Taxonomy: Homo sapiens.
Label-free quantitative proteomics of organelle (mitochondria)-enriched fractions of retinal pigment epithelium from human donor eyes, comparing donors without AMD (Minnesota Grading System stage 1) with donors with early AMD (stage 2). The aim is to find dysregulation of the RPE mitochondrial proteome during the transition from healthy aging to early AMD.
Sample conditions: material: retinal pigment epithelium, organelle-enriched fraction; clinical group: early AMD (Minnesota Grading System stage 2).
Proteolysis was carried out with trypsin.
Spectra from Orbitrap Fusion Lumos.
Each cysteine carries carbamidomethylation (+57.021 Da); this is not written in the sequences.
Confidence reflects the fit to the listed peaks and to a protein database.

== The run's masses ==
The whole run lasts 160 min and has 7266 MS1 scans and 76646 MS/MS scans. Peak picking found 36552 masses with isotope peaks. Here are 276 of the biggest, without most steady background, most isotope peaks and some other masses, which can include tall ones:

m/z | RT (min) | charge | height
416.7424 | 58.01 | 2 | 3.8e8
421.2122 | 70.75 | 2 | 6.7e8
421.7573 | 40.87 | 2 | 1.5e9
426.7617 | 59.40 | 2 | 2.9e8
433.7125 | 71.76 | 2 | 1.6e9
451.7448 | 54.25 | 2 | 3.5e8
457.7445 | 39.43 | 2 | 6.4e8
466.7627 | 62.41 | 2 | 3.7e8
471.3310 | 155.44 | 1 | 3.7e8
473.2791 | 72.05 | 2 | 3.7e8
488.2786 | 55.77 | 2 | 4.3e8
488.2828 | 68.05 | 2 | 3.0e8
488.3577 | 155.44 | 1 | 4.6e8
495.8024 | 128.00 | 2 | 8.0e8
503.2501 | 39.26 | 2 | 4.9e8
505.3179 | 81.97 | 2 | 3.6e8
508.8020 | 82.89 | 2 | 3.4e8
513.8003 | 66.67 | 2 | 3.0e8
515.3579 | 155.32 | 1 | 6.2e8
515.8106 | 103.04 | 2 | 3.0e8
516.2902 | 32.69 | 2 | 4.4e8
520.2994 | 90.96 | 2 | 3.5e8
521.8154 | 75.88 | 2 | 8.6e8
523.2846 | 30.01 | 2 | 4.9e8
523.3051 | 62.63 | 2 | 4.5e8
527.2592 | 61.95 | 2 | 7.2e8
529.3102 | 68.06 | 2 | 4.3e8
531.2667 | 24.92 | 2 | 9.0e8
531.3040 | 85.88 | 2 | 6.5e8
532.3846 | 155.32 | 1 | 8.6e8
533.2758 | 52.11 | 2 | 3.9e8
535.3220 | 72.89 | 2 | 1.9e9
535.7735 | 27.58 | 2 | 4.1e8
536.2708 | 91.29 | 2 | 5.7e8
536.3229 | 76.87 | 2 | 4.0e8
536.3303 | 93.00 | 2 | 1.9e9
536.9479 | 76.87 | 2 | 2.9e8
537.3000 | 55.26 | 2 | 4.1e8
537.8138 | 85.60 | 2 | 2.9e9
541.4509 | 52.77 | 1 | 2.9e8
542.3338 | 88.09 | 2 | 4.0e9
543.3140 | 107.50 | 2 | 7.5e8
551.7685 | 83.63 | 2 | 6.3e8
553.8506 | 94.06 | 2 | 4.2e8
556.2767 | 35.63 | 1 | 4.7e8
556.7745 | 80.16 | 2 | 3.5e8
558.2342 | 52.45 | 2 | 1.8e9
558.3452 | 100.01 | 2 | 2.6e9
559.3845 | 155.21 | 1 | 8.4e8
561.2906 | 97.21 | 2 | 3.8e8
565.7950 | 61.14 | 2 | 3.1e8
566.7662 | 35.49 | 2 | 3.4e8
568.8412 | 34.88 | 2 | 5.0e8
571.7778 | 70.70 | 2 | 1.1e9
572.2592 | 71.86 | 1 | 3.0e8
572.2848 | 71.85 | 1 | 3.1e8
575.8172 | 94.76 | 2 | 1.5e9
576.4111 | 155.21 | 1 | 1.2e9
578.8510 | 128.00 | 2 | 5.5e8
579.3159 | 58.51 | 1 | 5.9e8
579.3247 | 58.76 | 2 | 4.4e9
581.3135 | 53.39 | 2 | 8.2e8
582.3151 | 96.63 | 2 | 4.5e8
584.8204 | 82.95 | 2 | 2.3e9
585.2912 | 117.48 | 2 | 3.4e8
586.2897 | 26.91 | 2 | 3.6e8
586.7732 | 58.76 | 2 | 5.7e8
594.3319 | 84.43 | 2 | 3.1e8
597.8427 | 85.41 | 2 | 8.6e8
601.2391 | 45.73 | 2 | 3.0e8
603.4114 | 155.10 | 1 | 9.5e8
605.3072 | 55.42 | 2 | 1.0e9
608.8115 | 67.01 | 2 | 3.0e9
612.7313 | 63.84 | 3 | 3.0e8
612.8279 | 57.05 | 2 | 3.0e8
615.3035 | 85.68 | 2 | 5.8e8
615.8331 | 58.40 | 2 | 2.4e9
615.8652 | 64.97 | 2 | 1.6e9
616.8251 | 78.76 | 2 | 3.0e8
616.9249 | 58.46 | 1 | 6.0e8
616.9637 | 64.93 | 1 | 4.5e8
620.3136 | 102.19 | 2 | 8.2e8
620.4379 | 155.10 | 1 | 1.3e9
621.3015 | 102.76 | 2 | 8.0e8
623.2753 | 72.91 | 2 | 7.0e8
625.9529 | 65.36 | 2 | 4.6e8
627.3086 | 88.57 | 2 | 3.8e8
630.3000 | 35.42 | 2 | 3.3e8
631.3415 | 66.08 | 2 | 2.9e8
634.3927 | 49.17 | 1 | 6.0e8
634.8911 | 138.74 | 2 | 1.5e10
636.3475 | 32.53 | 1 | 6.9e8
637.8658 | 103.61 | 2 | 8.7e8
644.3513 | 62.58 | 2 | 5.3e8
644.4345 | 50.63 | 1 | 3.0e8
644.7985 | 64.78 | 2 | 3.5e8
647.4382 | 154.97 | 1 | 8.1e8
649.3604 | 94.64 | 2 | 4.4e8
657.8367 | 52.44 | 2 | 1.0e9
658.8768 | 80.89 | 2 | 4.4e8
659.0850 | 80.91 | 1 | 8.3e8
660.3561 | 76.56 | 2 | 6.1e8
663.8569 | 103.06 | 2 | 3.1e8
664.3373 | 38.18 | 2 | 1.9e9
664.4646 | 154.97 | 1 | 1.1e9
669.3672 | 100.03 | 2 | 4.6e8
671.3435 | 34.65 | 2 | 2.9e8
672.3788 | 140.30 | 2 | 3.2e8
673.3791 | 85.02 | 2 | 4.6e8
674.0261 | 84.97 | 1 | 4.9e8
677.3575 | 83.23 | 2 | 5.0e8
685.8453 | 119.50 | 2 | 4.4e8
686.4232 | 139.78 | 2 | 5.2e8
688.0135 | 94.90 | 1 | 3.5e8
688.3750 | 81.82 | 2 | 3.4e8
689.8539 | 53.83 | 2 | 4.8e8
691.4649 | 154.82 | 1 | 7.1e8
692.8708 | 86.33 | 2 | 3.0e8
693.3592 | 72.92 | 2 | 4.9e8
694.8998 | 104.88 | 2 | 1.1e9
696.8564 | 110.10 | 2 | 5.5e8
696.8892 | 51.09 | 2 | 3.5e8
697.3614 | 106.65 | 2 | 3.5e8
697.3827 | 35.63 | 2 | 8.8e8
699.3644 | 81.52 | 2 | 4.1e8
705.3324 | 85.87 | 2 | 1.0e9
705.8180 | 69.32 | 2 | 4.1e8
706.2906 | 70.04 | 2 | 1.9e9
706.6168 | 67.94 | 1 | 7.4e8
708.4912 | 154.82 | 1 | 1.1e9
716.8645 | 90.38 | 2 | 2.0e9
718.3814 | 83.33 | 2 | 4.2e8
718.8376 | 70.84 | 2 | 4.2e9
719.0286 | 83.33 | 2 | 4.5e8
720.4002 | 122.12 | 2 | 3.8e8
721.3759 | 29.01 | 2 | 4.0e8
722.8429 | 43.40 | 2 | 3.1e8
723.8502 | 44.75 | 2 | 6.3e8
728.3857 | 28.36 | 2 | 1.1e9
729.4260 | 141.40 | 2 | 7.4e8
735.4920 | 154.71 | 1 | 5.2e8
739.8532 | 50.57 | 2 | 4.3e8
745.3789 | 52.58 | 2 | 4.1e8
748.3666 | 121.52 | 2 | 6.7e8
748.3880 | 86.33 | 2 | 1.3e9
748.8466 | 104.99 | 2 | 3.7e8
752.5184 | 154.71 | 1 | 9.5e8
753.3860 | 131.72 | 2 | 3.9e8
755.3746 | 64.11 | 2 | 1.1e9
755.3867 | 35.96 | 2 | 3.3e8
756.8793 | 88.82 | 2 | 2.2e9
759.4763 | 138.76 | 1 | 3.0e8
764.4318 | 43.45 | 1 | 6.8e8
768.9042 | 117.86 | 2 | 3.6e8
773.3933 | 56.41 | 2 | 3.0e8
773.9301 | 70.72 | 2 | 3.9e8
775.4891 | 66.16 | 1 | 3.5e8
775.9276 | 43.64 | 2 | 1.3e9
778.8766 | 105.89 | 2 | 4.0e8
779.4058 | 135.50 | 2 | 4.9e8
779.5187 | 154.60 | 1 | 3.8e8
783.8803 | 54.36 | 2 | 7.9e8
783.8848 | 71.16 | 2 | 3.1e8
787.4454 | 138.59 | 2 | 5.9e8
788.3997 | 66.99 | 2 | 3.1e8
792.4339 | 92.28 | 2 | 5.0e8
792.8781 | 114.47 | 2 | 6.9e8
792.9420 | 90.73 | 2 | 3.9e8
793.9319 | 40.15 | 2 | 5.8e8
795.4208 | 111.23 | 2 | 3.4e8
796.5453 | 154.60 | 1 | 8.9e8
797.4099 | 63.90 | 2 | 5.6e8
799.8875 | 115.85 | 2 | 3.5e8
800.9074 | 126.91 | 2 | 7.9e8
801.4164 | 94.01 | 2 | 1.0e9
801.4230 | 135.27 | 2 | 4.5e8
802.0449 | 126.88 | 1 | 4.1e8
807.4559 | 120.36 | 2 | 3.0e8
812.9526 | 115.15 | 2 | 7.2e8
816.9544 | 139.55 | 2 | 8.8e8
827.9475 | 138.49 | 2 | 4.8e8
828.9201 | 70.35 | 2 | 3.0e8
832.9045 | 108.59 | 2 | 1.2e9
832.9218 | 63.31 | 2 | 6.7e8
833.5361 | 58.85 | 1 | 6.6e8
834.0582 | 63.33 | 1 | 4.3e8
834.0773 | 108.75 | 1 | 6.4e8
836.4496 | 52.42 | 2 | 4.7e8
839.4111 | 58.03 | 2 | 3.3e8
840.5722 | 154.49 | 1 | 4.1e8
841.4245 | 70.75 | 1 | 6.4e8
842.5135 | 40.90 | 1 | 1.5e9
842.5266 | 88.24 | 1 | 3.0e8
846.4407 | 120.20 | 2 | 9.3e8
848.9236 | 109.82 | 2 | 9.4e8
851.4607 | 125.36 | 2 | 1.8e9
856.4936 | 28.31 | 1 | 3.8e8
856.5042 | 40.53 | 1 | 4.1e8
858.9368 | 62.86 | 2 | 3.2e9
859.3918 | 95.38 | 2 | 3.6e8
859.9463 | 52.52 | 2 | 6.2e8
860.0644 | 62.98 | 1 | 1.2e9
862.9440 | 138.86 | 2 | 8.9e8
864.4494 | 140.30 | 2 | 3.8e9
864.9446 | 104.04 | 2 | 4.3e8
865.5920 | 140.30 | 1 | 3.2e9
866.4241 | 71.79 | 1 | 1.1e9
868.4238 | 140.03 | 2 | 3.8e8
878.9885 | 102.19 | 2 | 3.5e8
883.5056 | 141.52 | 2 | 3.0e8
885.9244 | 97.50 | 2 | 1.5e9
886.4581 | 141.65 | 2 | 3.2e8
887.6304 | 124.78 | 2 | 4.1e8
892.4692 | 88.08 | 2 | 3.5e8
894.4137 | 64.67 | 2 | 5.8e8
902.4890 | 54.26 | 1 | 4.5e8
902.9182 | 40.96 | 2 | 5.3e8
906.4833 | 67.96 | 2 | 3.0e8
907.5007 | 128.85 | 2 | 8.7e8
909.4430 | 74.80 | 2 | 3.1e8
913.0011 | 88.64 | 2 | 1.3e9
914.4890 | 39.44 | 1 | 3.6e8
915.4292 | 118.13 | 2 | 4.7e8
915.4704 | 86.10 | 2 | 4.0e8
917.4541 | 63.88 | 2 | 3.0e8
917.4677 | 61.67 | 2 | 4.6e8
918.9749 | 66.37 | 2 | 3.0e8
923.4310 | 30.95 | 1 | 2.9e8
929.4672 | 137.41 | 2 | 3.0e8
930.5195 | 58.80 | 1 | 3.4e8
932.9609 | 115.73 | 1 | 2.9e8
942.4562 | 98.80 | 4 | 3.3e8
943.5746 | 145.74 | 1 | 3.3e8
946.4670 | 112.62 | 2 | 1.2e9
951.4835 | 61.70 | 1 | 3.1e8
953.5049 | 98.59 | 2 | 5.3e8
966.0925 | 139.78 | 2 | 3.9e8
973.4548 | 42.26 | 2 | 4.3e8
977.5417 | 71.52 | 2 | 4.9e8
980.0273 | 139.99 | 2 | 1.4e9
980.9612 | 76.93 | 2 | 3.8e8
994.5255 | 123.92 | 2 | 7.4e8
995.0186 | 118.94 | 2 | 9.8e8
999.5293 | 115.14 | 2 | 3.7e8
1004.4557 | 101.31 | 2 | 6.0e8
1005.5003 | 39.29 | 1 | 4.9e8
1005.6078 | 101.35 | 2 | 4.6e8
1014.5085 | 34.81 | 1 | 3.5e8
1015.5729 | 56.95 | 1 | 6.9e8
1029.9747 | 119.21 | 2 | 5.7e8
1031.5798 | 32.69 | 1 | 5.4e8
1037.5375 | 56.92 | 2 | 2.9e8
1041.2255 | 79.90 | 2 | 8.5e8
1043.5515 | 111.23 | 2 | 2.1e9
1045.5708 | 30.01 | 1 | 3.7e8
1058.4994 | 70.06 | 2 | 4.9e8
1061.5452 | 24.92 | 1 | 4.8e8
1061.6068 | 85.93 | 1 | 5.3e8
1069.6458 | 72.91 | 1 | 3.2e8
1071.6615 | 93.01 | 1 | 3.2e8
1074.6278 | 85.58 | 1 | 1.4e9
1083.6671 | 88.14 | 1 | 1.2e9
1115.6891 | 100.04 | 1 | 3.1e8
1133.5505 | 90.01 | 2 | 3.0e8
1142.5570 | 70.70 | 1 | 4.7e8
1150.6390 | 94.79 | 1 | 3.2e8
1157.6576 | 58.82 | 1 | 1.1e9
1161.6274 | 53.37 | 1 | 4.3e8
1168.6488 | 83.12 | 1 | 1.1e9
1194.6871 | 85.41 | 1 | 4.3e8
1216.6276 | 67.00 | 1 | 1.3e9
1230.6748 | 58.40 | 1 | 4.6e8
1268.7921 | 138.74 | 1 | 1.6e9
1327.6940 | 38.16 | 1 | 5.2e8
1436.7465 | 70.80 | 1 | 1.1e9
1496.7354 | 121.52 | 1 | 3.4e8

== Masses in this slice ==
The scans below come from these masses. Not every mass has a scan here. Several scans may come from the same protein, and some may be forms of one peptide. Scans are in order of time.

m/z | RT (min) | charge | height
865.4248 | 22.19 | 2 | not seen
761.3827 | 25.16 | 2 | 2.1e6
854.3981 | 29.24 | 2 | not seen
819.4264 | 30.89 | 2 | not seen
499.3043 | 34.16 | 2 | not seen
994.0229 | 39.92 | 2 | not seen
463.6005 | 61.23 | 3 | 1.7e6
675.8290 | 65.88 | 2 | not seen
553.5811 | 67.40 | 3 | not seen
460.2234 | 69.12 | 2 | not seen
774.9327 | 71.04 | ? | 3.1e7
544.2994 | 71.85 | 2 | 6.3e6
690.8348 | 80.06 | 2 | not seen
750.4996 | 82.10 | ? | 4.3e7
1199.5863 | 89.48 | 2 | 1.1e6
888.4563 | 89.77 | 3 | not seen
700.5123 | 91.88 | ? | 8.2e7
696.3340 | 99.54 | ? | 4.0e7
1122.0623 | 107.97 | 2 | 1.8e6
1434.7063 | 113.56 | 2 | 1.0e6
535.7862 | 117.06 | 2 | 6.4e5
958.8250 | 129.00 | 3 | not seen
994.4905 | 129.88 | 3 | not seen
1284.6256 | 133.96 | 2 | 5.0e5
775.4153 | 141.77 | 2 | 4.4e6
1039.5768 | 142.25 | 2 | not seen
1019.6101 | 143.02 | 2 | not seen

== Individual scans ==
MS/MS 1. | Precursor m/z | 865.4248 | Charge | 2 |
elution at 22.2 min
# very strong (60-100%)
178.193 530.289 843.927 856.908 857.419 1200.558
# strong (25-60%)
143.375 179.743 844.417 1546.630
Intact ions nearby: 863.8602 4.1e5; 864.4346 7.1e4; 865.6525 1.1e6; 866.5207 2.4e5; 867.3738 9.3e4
Assignment: unassigned

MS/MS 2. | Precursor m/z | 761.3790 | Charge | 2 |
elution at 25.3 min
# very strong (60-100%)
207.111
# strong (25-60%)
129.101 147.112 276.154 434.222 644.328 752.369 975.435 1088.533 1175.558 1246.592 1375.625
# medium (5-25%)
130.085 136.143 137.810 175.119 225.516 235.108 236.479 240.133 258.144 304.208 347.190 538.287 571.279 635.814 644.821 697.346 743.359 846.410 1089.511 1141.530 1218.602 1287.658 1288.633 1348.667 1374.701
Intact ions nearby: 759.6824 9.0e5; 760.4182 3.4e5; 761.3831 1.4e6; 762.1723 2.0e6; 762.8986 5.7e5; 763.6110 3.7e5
Assignment: SFPDRKDEISAEK
Conf.: 99%
From: Interphotoreceptor matrix proteoglycan 1 (IMPG1, Q17R60)
Labelled peaks: 129.101 y1-H2O, 130.085 y1-NH3, 147.112 y1, 207.111 a2, 235.108 b2, 258.144 y2-H2O, 276.154 y2, 347.190 y3, 434.222 y4, 538.287 y9++, 635.814 y11-NH3++, 644.328 y11++, 752.369 precursor-H2O++, 846.410 b7, 975.435 b8, 1088.533 b9, 1175.558 b10, 1218.602 a11, 1246.592 b11, 1287.658 y11, 1375.625 b12

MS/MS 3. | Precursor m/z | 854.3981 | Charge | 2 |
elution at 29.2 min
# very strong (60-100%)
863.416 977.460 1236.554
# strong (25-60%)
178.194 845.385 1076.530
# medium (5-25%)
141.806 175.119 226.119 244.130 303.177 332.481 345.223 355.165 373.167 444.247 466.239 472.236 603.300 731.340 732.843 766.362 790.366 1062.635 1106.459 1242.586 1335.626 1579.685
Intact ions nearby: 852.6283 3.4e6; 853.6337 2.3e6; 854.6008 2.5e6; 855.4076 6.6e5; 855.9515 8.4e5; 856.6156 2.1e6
Assignment: KDEVCVNPYHYQR
Conf.: 99%
From: Mothers against decapentaplegic homolog 2 (SMAD2, Q15796) (or a close relative)
Labelled peaks: 175.119 y1, 226.119 b2-H2O, 244.130 b2, 303.177 y2, 355.165 b3-H2O, 373.167 b3, 444.247 a4, 466.239 y3, 472.236 b4, 603.300 y4, 731.340 b6, 732.843 y11++, 766.362 y5, 845.385 b7, 863.416 y6, 977.460 y7, 1076.530 y8, 1236.554 y9, 1335.626 y10, 1579.685 y12

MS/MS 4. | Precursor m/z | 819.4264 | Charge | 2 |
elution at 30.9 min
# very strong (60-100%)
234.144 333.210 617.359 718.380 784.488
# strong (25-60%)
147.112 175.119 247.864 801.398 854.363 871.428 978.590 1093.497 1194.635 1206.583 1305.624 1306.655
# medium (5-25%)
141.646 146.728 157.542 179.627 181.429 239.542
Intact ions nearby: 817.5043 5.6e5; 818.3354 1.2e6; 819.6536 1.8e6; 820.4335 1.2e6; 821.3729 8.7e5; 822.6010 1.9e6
Assignment: TTGPSSEGHPAALVVSK
Conf.: 99%
From: Protein FAM234B (FAM234B, A2RU67)
Labelled peaks: 147.112 y1, 234.144 y2, 333.210 y3, 718.380 y15++, 784.488 y8, 854.363 b9, 978.590 y10, 1093.497 b12, 1194.635 y12, 1206.583 b13, 1305.624 b14

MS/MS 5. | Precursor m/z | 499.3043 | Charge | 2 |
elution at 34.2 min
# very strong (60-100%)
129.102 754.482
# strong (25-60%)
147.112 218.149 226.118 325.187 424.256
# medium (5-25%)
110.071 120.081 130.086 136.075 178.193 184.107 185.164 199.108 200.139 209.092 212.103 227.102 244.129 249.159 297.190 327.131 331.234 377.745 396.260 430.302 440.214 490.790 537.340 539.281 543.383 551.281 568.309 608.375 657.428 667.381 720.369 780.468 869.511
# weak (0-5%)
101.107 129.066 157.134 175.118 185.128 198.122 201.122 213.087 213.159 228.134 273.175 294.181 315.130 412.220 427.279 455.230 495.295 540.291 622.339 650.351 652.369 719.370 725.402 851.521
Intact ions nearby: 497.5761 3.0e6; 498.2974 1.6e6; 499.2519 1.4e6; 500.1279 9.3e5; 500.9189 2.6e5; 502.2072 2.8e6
Assignment: KDPNIVIAK
Conf.: 99%
From: Protein disulfide-isomerase A3 (PDIA3, P30101)
Labelled peaks: 101.107 a1, 129.102 y1-H2O, 130.086 y1-NH3, 147.112 y1, 157.134 internal IA-CO, 184.107 internal PN-CO, 185.128 internal IA, 185.164 internal IV-CO, 200.139 y2-H2O, 201.122 y2-NH3, 212.103 internal PN, 213.087 internal DP, 213.159 internal IV, 218.149 y2, 226.118 b2-H2O, 227.102 b2-NH3, 228.134 internal NI, 244.129 b2, 325.187 b6-H2O++, 327.131 internal DPN, 331.234 y3, 377.745 y7++, 424.256 internal PNIV, 430.302 y4, 440.214 internal DPNI, 455.230 b4, 490.790 precursor-NH3++, 537.340 internal PNIVI, 543.383 y5, 551.281 b5-NH3, 568.309 b5, 608.375 internal PNIVIA, 650.351 b6-NH3, 657.428 y6, 667.381 b6, 754.482 y7, 780.468 b7, 869.511 y8

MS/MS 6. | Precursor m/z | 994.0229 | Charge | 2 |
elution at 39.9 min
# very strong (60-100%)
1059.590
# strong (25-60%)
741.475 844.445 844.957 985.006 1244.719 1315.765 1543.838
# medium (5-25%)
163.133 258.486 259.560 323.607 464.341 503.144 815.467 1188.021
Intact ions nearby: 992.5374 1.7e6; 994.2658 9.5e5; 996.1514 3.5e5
Assignment: EAVSGPMAGKPFRPQSLSK
Conf.: 90%
From: Uncharacterized protein FLJ45252 (Q6ZSR9)
Labelled peaks: 815.467 y7, 844.445 y16++, 985.006 precursor-H2O++, 1059.590 y9, 1244.719 y11, 1315.765 y12, 1543.838 y14

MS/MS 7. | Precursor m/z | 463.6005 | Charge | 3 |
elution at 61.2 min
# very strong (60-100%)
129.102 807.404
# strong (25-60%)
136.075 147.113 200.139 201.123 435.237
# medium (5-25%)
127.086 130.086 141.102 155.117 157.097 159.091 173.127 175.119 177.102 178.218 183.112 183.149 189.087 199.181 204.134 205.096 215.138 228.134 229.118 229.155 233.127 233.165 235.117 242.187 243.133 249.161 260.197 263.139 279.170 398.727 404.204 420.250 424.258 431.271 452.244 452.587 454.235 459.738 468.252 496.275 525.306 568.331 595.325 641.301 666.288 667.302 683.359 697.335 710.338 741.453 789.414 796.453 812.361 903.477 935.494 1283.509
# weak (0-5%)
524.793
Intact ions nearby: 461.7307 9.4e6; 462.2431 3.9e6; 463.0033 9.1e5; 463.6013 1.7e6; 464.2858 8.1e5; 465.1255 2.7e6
Assignment: NLILKPDGSLYR
Conf.: 99%
From: Regulator of G-protein signaling 9 (RGS9, O75916)
Labelled peaks: 136.075 imm Y, 175.119 y1, 200.139 a2, 228.134 b2, 404.204 y7++, 459.738 y8-NH3++, 468.252 y8++, 524.793 y9++, 595.325 y5, 807.404 y7, 935.494 y8

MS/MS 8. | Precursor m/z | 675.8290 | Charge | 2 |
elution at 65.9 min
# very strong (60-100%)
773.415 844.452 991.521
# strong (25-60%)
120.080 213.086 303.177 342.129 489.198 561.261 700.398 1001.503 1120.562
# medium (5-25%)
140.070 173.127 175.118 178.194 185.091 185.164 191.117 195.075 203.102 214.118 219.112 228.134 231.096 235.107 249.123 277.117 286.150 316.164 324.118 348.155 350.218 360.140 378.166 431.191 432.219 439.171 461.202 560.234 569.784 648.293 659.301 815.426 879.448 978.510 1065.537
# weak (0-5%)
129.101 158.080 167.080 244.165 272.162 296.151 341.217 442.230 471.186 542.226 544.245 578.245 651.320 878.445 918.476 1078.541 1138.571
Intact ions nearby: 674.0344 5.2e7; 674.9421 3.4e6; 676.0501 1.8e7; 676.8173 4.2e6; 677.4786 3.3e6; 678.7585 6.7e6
Assignment: ETEFAVLEEQR
Conf.: 99%
From: Interphotoreceptor matrix proteoglycan 1 (IMPG1, Q17R60)
Labelled peaks: 120.080 imm F, 175.118 y1, 191.117 internal FA-CO, 203.102 a2, 213.086 b2-H2O, 219.112 internal FA, 231.096 b2, 249.123 internal EF-CO, 277.117 internal EF, 286.150 y2-NH3, 303.177 y2, 342.129 b3-H2O, 348.155 internal EFA, 360.140 b3, 378.166 internal TEF, 432.219 y3, 489.198 b4-H2O, 560.234 b5-H2O, 561.261 y4, 578.245 b5, 659.301 b6-H2O, 773.415 y6, 844.452 y7, 991.521 y8, 1120.562 y9

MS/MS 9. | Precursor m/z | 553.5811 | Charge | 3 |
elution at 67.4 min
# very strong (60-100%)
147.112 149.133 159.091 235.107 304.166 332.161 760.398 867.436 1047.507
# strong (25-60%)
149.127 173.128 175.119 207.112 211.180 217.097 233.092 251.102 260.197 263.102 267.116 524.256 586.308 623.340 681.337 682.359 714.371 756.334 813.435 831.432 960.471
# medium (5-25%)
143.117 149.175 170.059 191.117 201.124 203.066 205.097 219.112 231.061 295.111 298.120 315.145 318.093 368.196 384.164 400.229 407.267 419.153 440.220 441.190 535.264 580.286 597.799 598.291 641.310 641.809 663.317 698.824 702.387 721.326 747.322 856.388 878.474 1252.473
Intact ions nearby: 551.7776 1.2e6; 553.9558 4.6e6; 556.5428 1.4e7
Assignment: FDDSFSEAHSEFLK
Conf.: 99%
From: Protein disulfide-isomerase A3 (PDIA3, P30101)
Labelled peaks: 147.112 y1, 235.107 a2, 260.197 y2, 263.102 b2, 318.093 internal DDS, 407.267 y3, 524.256 y9++, 597.799 y10++, 623.340 y5, 641.310 y11++, 641.809 y11++ M+1, 698.824 y12++, 747.322 y13-H2O++, 756.334 y13++, 760.398 y6, 813.435 y7-H2O, 831.432 y7, 960.471 y8, 1047.507 y9, 1252.473 b11

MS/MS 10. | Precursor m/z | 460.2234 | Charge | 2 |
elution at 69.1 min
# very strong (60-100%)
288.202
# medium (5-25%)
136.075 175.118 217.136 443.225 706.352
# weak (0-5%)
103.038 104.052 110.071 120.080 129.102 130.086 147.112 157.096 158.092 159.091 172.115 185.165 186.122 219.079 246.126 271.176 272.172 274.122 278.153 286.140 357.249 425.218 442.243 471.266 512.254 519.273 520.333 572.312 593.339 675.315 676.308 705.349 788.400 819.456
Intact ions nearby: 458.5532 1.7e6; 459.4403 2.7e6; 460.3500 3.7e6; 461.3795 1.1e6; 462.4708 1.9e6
Assignment: MLYSFMK
Conf.: 99%
From: Ceramide synthase 4 (CERS4, Q9HA82)
Labelled peaks: 104.052 imm M, 120.080 imm F, 129.102 y1-H2O, 130.086 y1-NH3, 136.075 imm Y, 147.112 y1, 217.136 a2, 278.153 y2, 425.218 y3, 512.254 y4, 675.315 y5, 788.400 y6

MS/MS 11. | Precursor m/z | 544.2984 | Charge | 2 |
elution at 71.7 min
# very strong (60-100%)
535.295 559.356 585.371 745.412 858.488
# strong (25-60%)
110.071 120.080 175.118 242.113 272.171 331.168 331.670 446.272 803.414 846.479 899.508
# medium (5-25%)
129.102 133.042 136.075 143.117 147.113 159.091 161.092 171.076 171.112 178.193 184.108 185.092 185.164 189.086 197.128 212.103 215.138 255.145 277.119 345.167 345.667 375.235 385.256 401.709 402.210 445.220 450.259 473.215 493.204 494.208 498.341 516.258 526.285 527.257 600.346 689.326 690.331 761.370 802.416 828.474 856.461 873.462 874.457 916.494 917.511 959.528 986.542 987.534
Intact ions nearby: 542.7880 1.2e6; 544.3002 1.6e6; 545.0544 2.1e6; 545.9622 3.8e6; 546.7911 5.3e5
Assignment: QTLCSLLPR
Conf.: 99%
From: Phosphorylase b kinase regulatory subunit beta (PHKB, Q93100)
Labelled peaks: 133.042 imm C(cam), 175.118 y1, 212.103 b2-H2O, 255.145 y2-NH3, 272.171 y2, 385.256 y3, 498.341 y4, 535.295 precursor-H2O++, 585.371 y5, 745.412 y6, 858.488 y7, 959.528 y8

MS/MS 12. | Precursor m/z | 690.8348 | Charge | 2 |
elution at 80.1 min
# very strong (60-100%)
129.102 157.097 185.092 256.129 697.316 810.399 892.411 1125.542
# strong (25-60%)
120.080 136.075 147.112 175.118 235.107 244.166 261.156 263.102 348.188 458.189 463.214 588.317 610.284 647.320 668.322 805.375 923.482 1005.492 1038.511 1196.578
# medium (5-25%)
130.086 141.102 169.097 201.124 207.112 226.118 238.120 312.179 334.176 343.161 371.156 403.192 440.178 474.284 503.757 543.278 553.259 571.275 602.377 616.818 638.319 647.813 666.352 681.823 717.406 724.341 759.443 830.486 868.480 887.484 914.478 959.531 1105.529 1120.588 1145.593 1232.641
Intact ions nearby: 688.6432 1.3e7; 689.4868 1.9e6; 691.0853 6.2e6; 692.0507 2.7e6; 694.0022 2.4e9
Assignment: SPASDLLSFDSNK
Conf.: 99%
From: Interphotoreceptor matrix proteoglycan 1 (IMPG1, Q17R60)
Labelled peaks: 120.080 imm F, 129.102 y1-H2O, 130.086 y1-NH3, 141.102 internal PA-CO, 147.112 y1, 157.097 a2, 169.097 internal PA, 185.092 b2, 201.124 internal LS, 207.112 internal SF-CO, 235.107 internal SF, 238.120 b3-H2O, 256.129 b3, 261.156 y2, 263.102 internal FD, 343.161 b4, 348.188 y3, 371.156 internal PASD, 440.178 b5-H2O, 458.189 b5, 463.214 y4, 543.278 a6, 553.259 b6-H2O, 571.275 b6, 610.284 y5, 638.319 y12-H2O++, 647.320 y12++, 666.352 b7-H2O, 697.316 y6, 810.399 y7, 923.482 y8, 1038.511 y9, 1125.542 y10, 1196.578 y11

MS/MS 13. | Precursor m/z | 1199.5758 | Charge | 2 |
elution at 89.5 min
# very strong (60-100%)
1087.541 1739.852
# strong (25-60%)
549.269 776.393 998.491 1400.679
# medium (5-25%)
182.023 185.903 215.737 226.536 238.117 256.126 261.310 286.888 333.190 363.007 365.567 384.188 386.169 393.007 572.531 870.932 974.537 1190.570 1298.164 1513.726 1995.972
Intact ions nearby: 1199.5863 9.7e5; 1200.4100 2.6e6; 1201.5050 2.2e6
Assignment: QSSTPSAPELGQQPDVNISEWK
Conf.: 90%
From: Phosphorylase b kinase regulatory subunit beta (PHKB, Q93100)
Labelled peaks: 333.190 y2, 386.169 b4-H2O, 549.269 y4, 776.393 y6, 998.491 b10, 1087.541 y9, 1190.570 precursor-H2O++, 1400.679 y12, 1739.852 y15

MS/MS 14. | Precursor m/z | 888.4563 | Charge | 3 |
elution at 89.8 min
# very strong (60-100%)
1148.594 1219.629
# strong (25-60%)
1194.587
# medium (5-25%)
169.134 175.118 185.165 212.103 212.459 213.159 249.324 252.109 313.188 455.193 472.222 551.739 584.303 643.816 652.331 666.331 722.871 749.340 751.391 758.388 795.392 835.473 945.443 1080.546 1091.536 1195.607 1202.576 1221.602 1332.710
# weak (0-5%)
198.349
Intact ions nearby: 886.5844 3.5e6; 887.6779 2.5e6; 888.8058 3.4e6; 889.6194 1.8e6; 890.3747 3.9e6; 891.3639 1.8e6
Assignment: VLQAAHMLTDNHLAPSEEYGLVVR
Conf.: 90%
From: Spatacsin (SPG11, Q96JI7)
Labelled peaks: 175.118 y1, 185.165 a2, 213.159 b2, 252.109 internal NH, 313.188 internal LQA, 666.331 b12++, 722.871 b13++, 751.391 b7, 758.388 b14++, 835.473 y7, 1080.546 b10, 1148.594 y10, 1194.587 b11, 1219.629 y11, 1332.710 y12

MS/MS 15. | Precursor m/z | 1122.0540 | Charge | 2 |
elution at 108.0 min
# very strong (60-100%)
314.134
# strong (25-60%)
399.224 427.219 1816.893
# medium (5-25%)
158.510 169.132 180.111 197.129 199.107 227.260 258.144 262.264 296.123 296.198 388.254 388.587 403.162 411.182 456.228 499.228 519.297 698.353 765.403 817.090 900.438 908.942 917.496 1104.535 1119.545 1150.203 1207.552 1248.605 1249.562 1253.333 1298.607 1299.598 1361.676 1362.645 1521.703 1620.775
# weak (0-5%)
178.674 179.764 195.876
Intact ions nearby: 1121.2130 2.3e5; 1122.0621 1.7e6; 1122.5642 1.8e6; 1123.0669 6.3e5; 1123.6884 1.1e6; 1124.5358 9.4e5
Assignment: PTDIPVVCLESDNGNIMIQK
Conf.: 99%
From: Ragulator complex protein LAMTOR5 (LAMTOR5, O43504)
Labelled peaks: 169.132 internal PV-CO, 197.129 internal PV, 199.107 b2, 258.144 y2-NH3, 296.123 b3-H2O, 296.198 internal PVV, 314.134 b3, 388.254 y3, 399.224 a4, 403.162 internal CLE, 427.219 b4, 456.228 internal PVVC, 519.297 y4, 698.353 internal PVVCLE, 900.438 y16-NH3++, 908.942 y16++, 917.496 y8, 1119.545 y10, 1248.605 y11, 1361.676 y12, 1521.703 y13, 1620.775 y14, 1816.893 y16

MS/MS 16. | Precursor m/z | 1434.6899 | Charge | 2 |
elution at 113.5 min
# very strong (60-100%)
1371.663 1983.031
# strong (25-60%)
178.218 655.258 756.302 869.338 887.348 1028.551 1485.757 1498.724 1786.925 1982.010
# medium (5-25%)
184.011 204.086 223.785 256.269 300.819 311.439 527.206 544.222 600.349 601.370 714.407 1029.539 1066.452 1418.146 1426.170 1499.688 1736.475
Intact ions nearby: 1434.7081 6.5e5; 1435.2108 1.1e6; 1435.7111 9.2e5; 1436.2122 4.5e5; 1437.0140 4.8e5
Assignment: CQTHQTMPVTSILPMDVSQNPLASGR
Conf.: 90%
From: Visual pigment-like receptor peropsin (RRH, O14718)
Labelled peaks: 527.206 b4, 600.349 y6, 655.258 b5, 756.302 b6, 869.338 b7-H2O, 887.348 b7, 1028.551 y10, 1066.452 b9-NH3, 1371.663 y13, 1426.170 precursor-NH3++, 1982.010 y19, 1983.031 y19 M+1

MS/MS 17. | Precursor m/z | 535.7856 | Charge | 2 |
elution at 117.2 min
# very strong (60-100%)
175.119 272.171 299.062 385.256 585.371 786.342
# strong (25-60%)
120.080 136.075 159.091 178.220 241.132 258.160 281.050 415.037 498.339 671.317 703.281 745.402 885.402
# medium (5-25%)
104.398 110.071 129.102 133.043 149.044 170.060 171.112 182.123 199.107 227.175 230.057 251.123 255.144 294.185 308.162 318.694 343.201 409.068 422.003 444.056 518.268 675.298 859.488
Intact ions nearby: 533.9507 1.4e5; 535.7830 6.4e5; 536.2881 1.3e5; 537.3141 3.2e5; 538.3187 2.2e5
Against scan 11, the neutral mass is about 17.03 Da lighter. The peaks in common include that scan's y1, y2, y3, y4, y5 and y6.
Assignment: [Gln->pyro-Glu]-QTLCSLLPR
Conf.: 99%
From: Phosphorylase b kinase regulatory subunit beta (PHKB, Q93100)
Labelled peaks: 133.043 imm C(cam), 175.119 y1, 255.144 y2-NH3, 272.171 y2, 308.162 b3-H2O, 385.256 y3, 498.339 y4, 585.371 y5, 745.402 y6

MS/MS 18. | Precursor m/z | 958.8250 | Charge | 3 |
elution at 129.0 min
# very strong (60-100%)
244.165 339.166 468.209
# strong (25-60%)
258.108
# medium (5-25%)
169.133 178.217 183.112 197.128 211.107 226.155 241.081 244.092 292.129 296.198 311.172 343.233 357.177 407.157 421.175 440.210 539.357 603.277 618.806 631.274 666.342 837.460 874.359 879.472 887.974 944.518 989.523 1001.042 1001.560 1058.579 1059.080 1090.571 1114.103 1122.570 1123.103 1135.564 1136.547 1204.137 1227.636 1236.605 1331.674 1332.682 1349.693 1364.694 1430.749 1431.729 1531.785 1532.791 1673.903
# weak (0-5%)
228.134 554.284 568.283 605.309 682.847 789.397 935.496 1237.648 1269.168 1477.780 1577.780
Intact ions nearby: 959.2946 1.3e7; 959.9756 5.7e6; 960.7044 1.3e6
Assignment: [Gln->pyro-Glu]-QVQEYQDLLTPVLHHTTEGYPVVPK
Conf.: 99%
From: Phosphorylase b kinase regulatory subunit beta (PHKB, Q93100)
Labelled peaks: 169.133 internal PV-CO, 183.112 a2, 197.128 internal PV, 211.107 b2, 226.155 y2-H2O, 228.134 internal VQ, 244.092 internal QD, 244.165 y2, 258.108 internal QE, 292.129 internal YQ, 296.198 internal PVV, 311.172 a3, 339.166 b3, 343.233 y3, 357.177 internal VQE, 407.157 internal YQD, 421.175 internal QEY, 440.210 a4, 468.209 b4, 539.357 y5, 603.277 a5, 605.309 y11-H2O++, 631.274 b5, 682.847 y12++, 837.460 y15++, 874.359 b7, 879.472 y16-NH3++, 887.974 y16++, 944.518 y17++, 989.523 y9, 1058.579 y19++, 1059.080 y19++ M+1, 1090.571 y10, 1114.103 y20-NH3++, 1204.137 y21++, 1227.636 y11, 1332.682 y23++, 1364.694 y12, 1477.780 y13, 1673.903 y15

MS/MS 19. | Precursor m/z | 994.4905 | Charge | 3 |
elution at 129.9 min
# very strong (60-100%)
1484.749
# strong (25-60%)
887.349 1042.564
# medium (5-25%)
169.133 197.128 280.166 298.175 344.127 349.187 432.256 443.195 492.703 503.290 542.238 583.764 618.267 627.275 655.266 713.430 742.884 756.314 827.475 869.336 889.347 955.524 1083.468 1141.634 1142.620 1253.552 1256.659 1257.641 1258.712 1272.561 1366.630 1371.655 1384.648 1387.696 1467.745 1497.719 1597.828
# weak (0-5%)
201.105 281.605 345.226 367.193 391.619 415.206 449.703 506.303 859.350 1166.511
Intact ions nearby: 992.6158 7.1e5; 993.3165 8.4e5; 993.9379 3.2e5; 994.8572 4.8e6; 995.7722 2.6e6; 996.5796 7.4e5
Relative to scan 16, the neutral mass is about 113.08 Da heavier. Recurring here: scan 16's b5, b6 and b7. Shifted by that mass: scan 16's y6 to 713.430 (y7 here), y10 to 1141.634 (y11 here), y13 to 1484.749 (y14 here).
Assignment: CQTHQTMPVTSILPMDVSQNPLASGRI
Conf.: 99%
From: Visual pigment-like receptor peropsin (RRH, O14718)
Labelled peaks: 169.133 internal PV-CO, 197.128 internal PV, 280.166 internal PVT-H2O, 298.175 internal PVT, 344.127 internal PMD, 345.226 y3, 432.256 y4, 443.195 internal PMDV, 492.703 b8++, 503.290 y5, 542.238 b9++, 583.764 b10-H2O++, 627.275 b11-H2O++, 655.266 b5, 713.430 y7, 742.884 y14++, 756.314 b6, 827.475 y8, 859.350 a7, 869.336 b7-H2O, 887.349 b7, 955.524 y9, 1042.564 y10, 1083.468 b9, 1141.634 y11, 1166.511 b10-H2O, 1253.552 b11-H2O, 1256.659 y12, 1366.630 b12-H2O, 1384.648 b12, 1387.696 y13, 1467.745 y14-NH3, 1484.749 y14, 1497.719 b13, 1597.828 y15

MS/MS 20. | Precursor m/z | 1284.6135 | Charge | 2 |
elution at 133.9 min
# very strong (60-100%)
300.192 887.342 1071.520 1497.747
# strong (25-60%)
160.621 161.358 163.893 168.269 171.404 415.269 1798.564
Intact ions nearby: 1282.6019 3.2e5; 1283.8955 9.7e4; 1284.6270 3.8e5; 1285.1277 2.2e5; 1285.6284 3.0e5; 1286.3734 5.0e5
Relative to scan 16, this peptide measures about 300.15 Da lighter. Shared peaks include scan 16's b7. Moved by the same mass: scan 16's y6 to 300.192 (y3 here), y13 to 1071.520 (y10 here).
Assignment: CQTHQTMPVTSILPMDVSQNPLA
Conf.: 60%
From: Visual pigment-like receptor peropsin (RRH, O14718), if the peptide is right
Labelled peaks: 300.192 y3, 887.342 b7, 1071.520 y10, 1497.747 b13

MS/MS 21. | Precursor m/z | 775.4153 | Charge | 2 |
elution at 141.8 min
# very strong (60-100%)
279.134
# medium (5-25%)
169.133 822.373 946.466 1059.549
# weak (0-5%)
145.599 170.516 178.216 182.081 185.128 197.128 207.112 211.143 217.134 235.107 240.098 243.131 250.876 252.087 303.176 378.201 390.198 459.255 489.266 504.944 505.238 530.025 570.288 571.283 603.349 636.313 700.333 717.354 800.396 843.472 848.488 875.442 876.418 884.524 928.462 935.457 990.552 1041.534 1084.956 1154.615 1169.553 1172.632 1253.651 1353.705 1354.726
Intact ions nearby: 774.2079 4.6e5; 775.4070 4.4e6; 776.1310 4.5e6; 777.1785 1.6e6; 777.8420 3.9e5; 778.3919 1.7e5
Assignment: ALEQQFTQLLVPY
Conf.: 99%
From: Interphotoreceptor matrix proteoglycan 1 (IMPG1, Q17R60)
Labelled peaks: 169.133 internal VP-CO, 182.081 y1, 185.128 b2, 197.128 internal VP, 279.134 y2, 378.201 y3, 505.238 internal QQFT, 570.288 b5, 700.333 b6-NH3, 717.354 b6, 800.396 b7-H2O, 928.462 b8-H2O, 946.466 b8, 1041.534 b9-H2O, 1059.549 b9, 1154.615 b10-H2O, 1172.632 b10

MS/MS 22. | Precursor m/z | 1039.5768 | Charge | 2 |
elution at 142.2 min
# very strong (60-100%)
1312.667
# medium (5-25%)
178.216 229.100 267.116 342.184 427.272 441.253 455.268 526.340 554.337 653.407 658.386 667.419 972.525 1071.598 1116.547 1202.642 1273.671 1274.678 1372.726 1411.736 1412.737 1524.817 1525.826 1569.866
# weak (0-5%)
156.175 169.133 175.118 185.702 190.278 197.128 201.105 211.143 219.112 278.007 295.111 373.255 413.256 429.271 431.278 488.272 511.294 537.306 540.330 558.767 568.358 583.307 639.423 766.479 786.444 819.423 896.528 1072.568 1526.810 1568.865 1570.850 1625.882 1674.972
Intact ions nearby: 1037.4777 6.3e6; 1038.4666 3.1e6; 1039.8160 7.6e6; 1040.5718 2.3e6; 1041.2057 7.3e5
Assignment: VLPMLLVPVPAEAMGQLGSR
Conf.: 90%
From: Spatacsin (SPG11, Q96JI7)
Labelled peaks: 169.133 internal VP-CO, 175.118 y1, 197.128 internal VP, 201.105 internal PM-CO, 211.143 internal LP, 229.100 internal PM, 342.184 internal LPM, 413.256 a4, 441.253 b4, 455.268 internal LPML, 526.340 a5, 554.337 b5, 639.423 a6, 667.419 b6, 1116.547 y11, 1312.667 y13, 1411.736 y14, 1412.737 y14 M+1, 1524.817 y15, 1525.826 y15 M+1
Likely interfering peptide: YMASGPVVAMVWQGLDVVR, 2+, precursor 1039.53. Ions: 295.111 b2, 373.255 y3, 658.386 y6, 786.444 y7, 972.525 y8, 1071.598 y9, 1202.642 y10, 1273.671 y11, 1568.865 y14, 1625.882 y15

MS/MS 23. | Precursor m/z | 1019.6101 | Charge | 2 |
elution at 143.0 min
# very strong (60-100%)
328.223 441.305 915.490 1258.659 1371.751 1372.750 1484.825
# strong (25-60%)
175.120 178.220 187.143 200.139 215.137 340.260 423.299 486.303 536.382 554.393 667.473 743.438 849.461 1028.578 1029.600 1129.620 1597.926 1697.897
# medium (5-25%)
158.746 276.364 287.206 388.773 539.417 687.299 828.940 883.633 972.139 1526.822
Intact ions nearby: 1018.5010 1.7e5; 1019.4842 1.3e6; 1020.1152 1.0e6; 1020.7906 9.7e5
Assignment: TILLLLLETLGDKEPTIR
Conf.: 99%
From: CLIP-associating protein 2 (CLASP2, O75122)
Labelled peaks: 175.120 y1, 187.143 a2, 215.137 b2, 328.223 b3, 340.260 internal ILL, 423.299 b4-H2O, 441.305 b4, 486.303 y4, 536.382 b5-H2O, 554.393 b5, 667.473 b6, 743.438 y6, 915.490 y8, 1028.578 y9, 1129.620 y10, 1258.659 y11, 1371.751 y12, 1372.750 y12 M+1, 1484.825 y13, 1597.926 y14

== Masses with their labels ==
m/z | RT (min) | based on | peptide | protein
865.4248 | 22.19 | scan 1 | not assigned | -
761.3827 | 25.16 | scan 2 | SFPDRKDEISAEK | IMPG1
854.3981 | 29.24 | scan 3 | KDEVCVNPYHYQR | SMAD2 (or a close relative)
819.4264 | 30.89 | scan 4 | TTGPSSEGHPAALVVSK | FAM234B
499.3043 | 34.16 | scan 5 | KDPNIVIAK | PDIA3
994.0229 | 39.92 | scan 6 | EAVSGPMAGKPFRPQSLSK | Uncharacterized protein FLJ45252 (Q6ZSR9)
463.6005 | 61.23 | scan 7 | NLILKPDGSLYR | RGS9
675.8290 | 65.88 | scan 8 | ETEFAVLEEQR | IMPG1
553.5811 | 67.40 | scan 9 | FDDSFSEAHSEFLK | PDIA3
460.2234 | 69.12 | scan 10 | MLYSFMK | CERS4
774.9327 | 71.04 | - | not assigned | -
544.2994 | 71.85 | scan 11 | QTLCSLLPR | PHKB
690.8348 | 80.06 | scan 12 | SPASDLLSFDSNK | IMPG1
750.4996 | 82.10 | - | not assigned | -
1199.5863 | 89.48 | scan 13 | QSSTPSAPELGQQPDVNISEWK | PHKB
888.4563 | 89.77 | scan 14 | VLQAAHMLTDNHLAPSEEYGLVVR | SPG11
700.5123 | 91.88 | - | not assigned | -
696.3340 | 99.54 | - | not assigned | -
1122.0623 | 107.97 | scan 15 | PTDIPVVCLESDNGNIMIQK | LAMTOR5
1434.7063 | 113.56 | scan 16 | CQTHQTMPVTSILPMDVSQNPLASGR | RRH
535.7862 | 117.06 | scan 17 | [Gln->pyro-Glu]-QTLCSLLPR | PHKB
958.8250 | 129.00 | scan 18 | [Gln->pyro-Glu]-QVQEYQDLLTPVLHHTTEGYPVVPK | PHKB
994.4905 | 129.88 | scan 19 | CQTHQTMPVTSILPMDVSQNPLASGRI | RRH
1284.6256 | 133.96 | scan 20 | CQTHQTMPVTSILPMDVSQNPLA (uncertain) | RRH, if the peptide is right
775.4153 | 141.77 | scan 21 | ALEQQFTQLLVPY | IMPG1
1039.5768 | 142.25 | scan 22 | VLPMLLVPVPAEAMGQLGSR | SPG11
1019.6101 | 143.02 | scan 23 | TILLLLLETLGDKEPTIR | CLASP2

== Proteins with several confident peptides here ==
- Scans 2, 8, 12 and 21: 4 peptides of Interphotoreceptor matrix proteoglycan 1 (IMPG1, Q17R60). These scans cover residues 162-174, 225-235, 317-329 and 600-612 of its 797 residues.
- Scans 5 and 9: 2 peptides of Protein disulfide-isomerase A3 (PDIA3, P30101). These scans cover residues 160-173 and 425-433 of its 505 residues.
- Scans 11, 13, 17 and 18: 3 peptides of Phosphorylase b kinase regulatory subunit beta (PHKB, Q93100). These scans cover residues 277-285, 384-408 and 699-720 of its 1093 residues.
- Scans 14 and 22: 2 peptides of Spatacsin (SPG11, Q96JI7). These scans cover residues 25-44 and 2138-2161 of its 2443 residues.
- Scans 16 and 19: 2 peptides of Visual pigment-like receptor peropsin (RRH, O14718). These scans cover residues 311-337 of its 337 residues. Scan 20 may belong here too.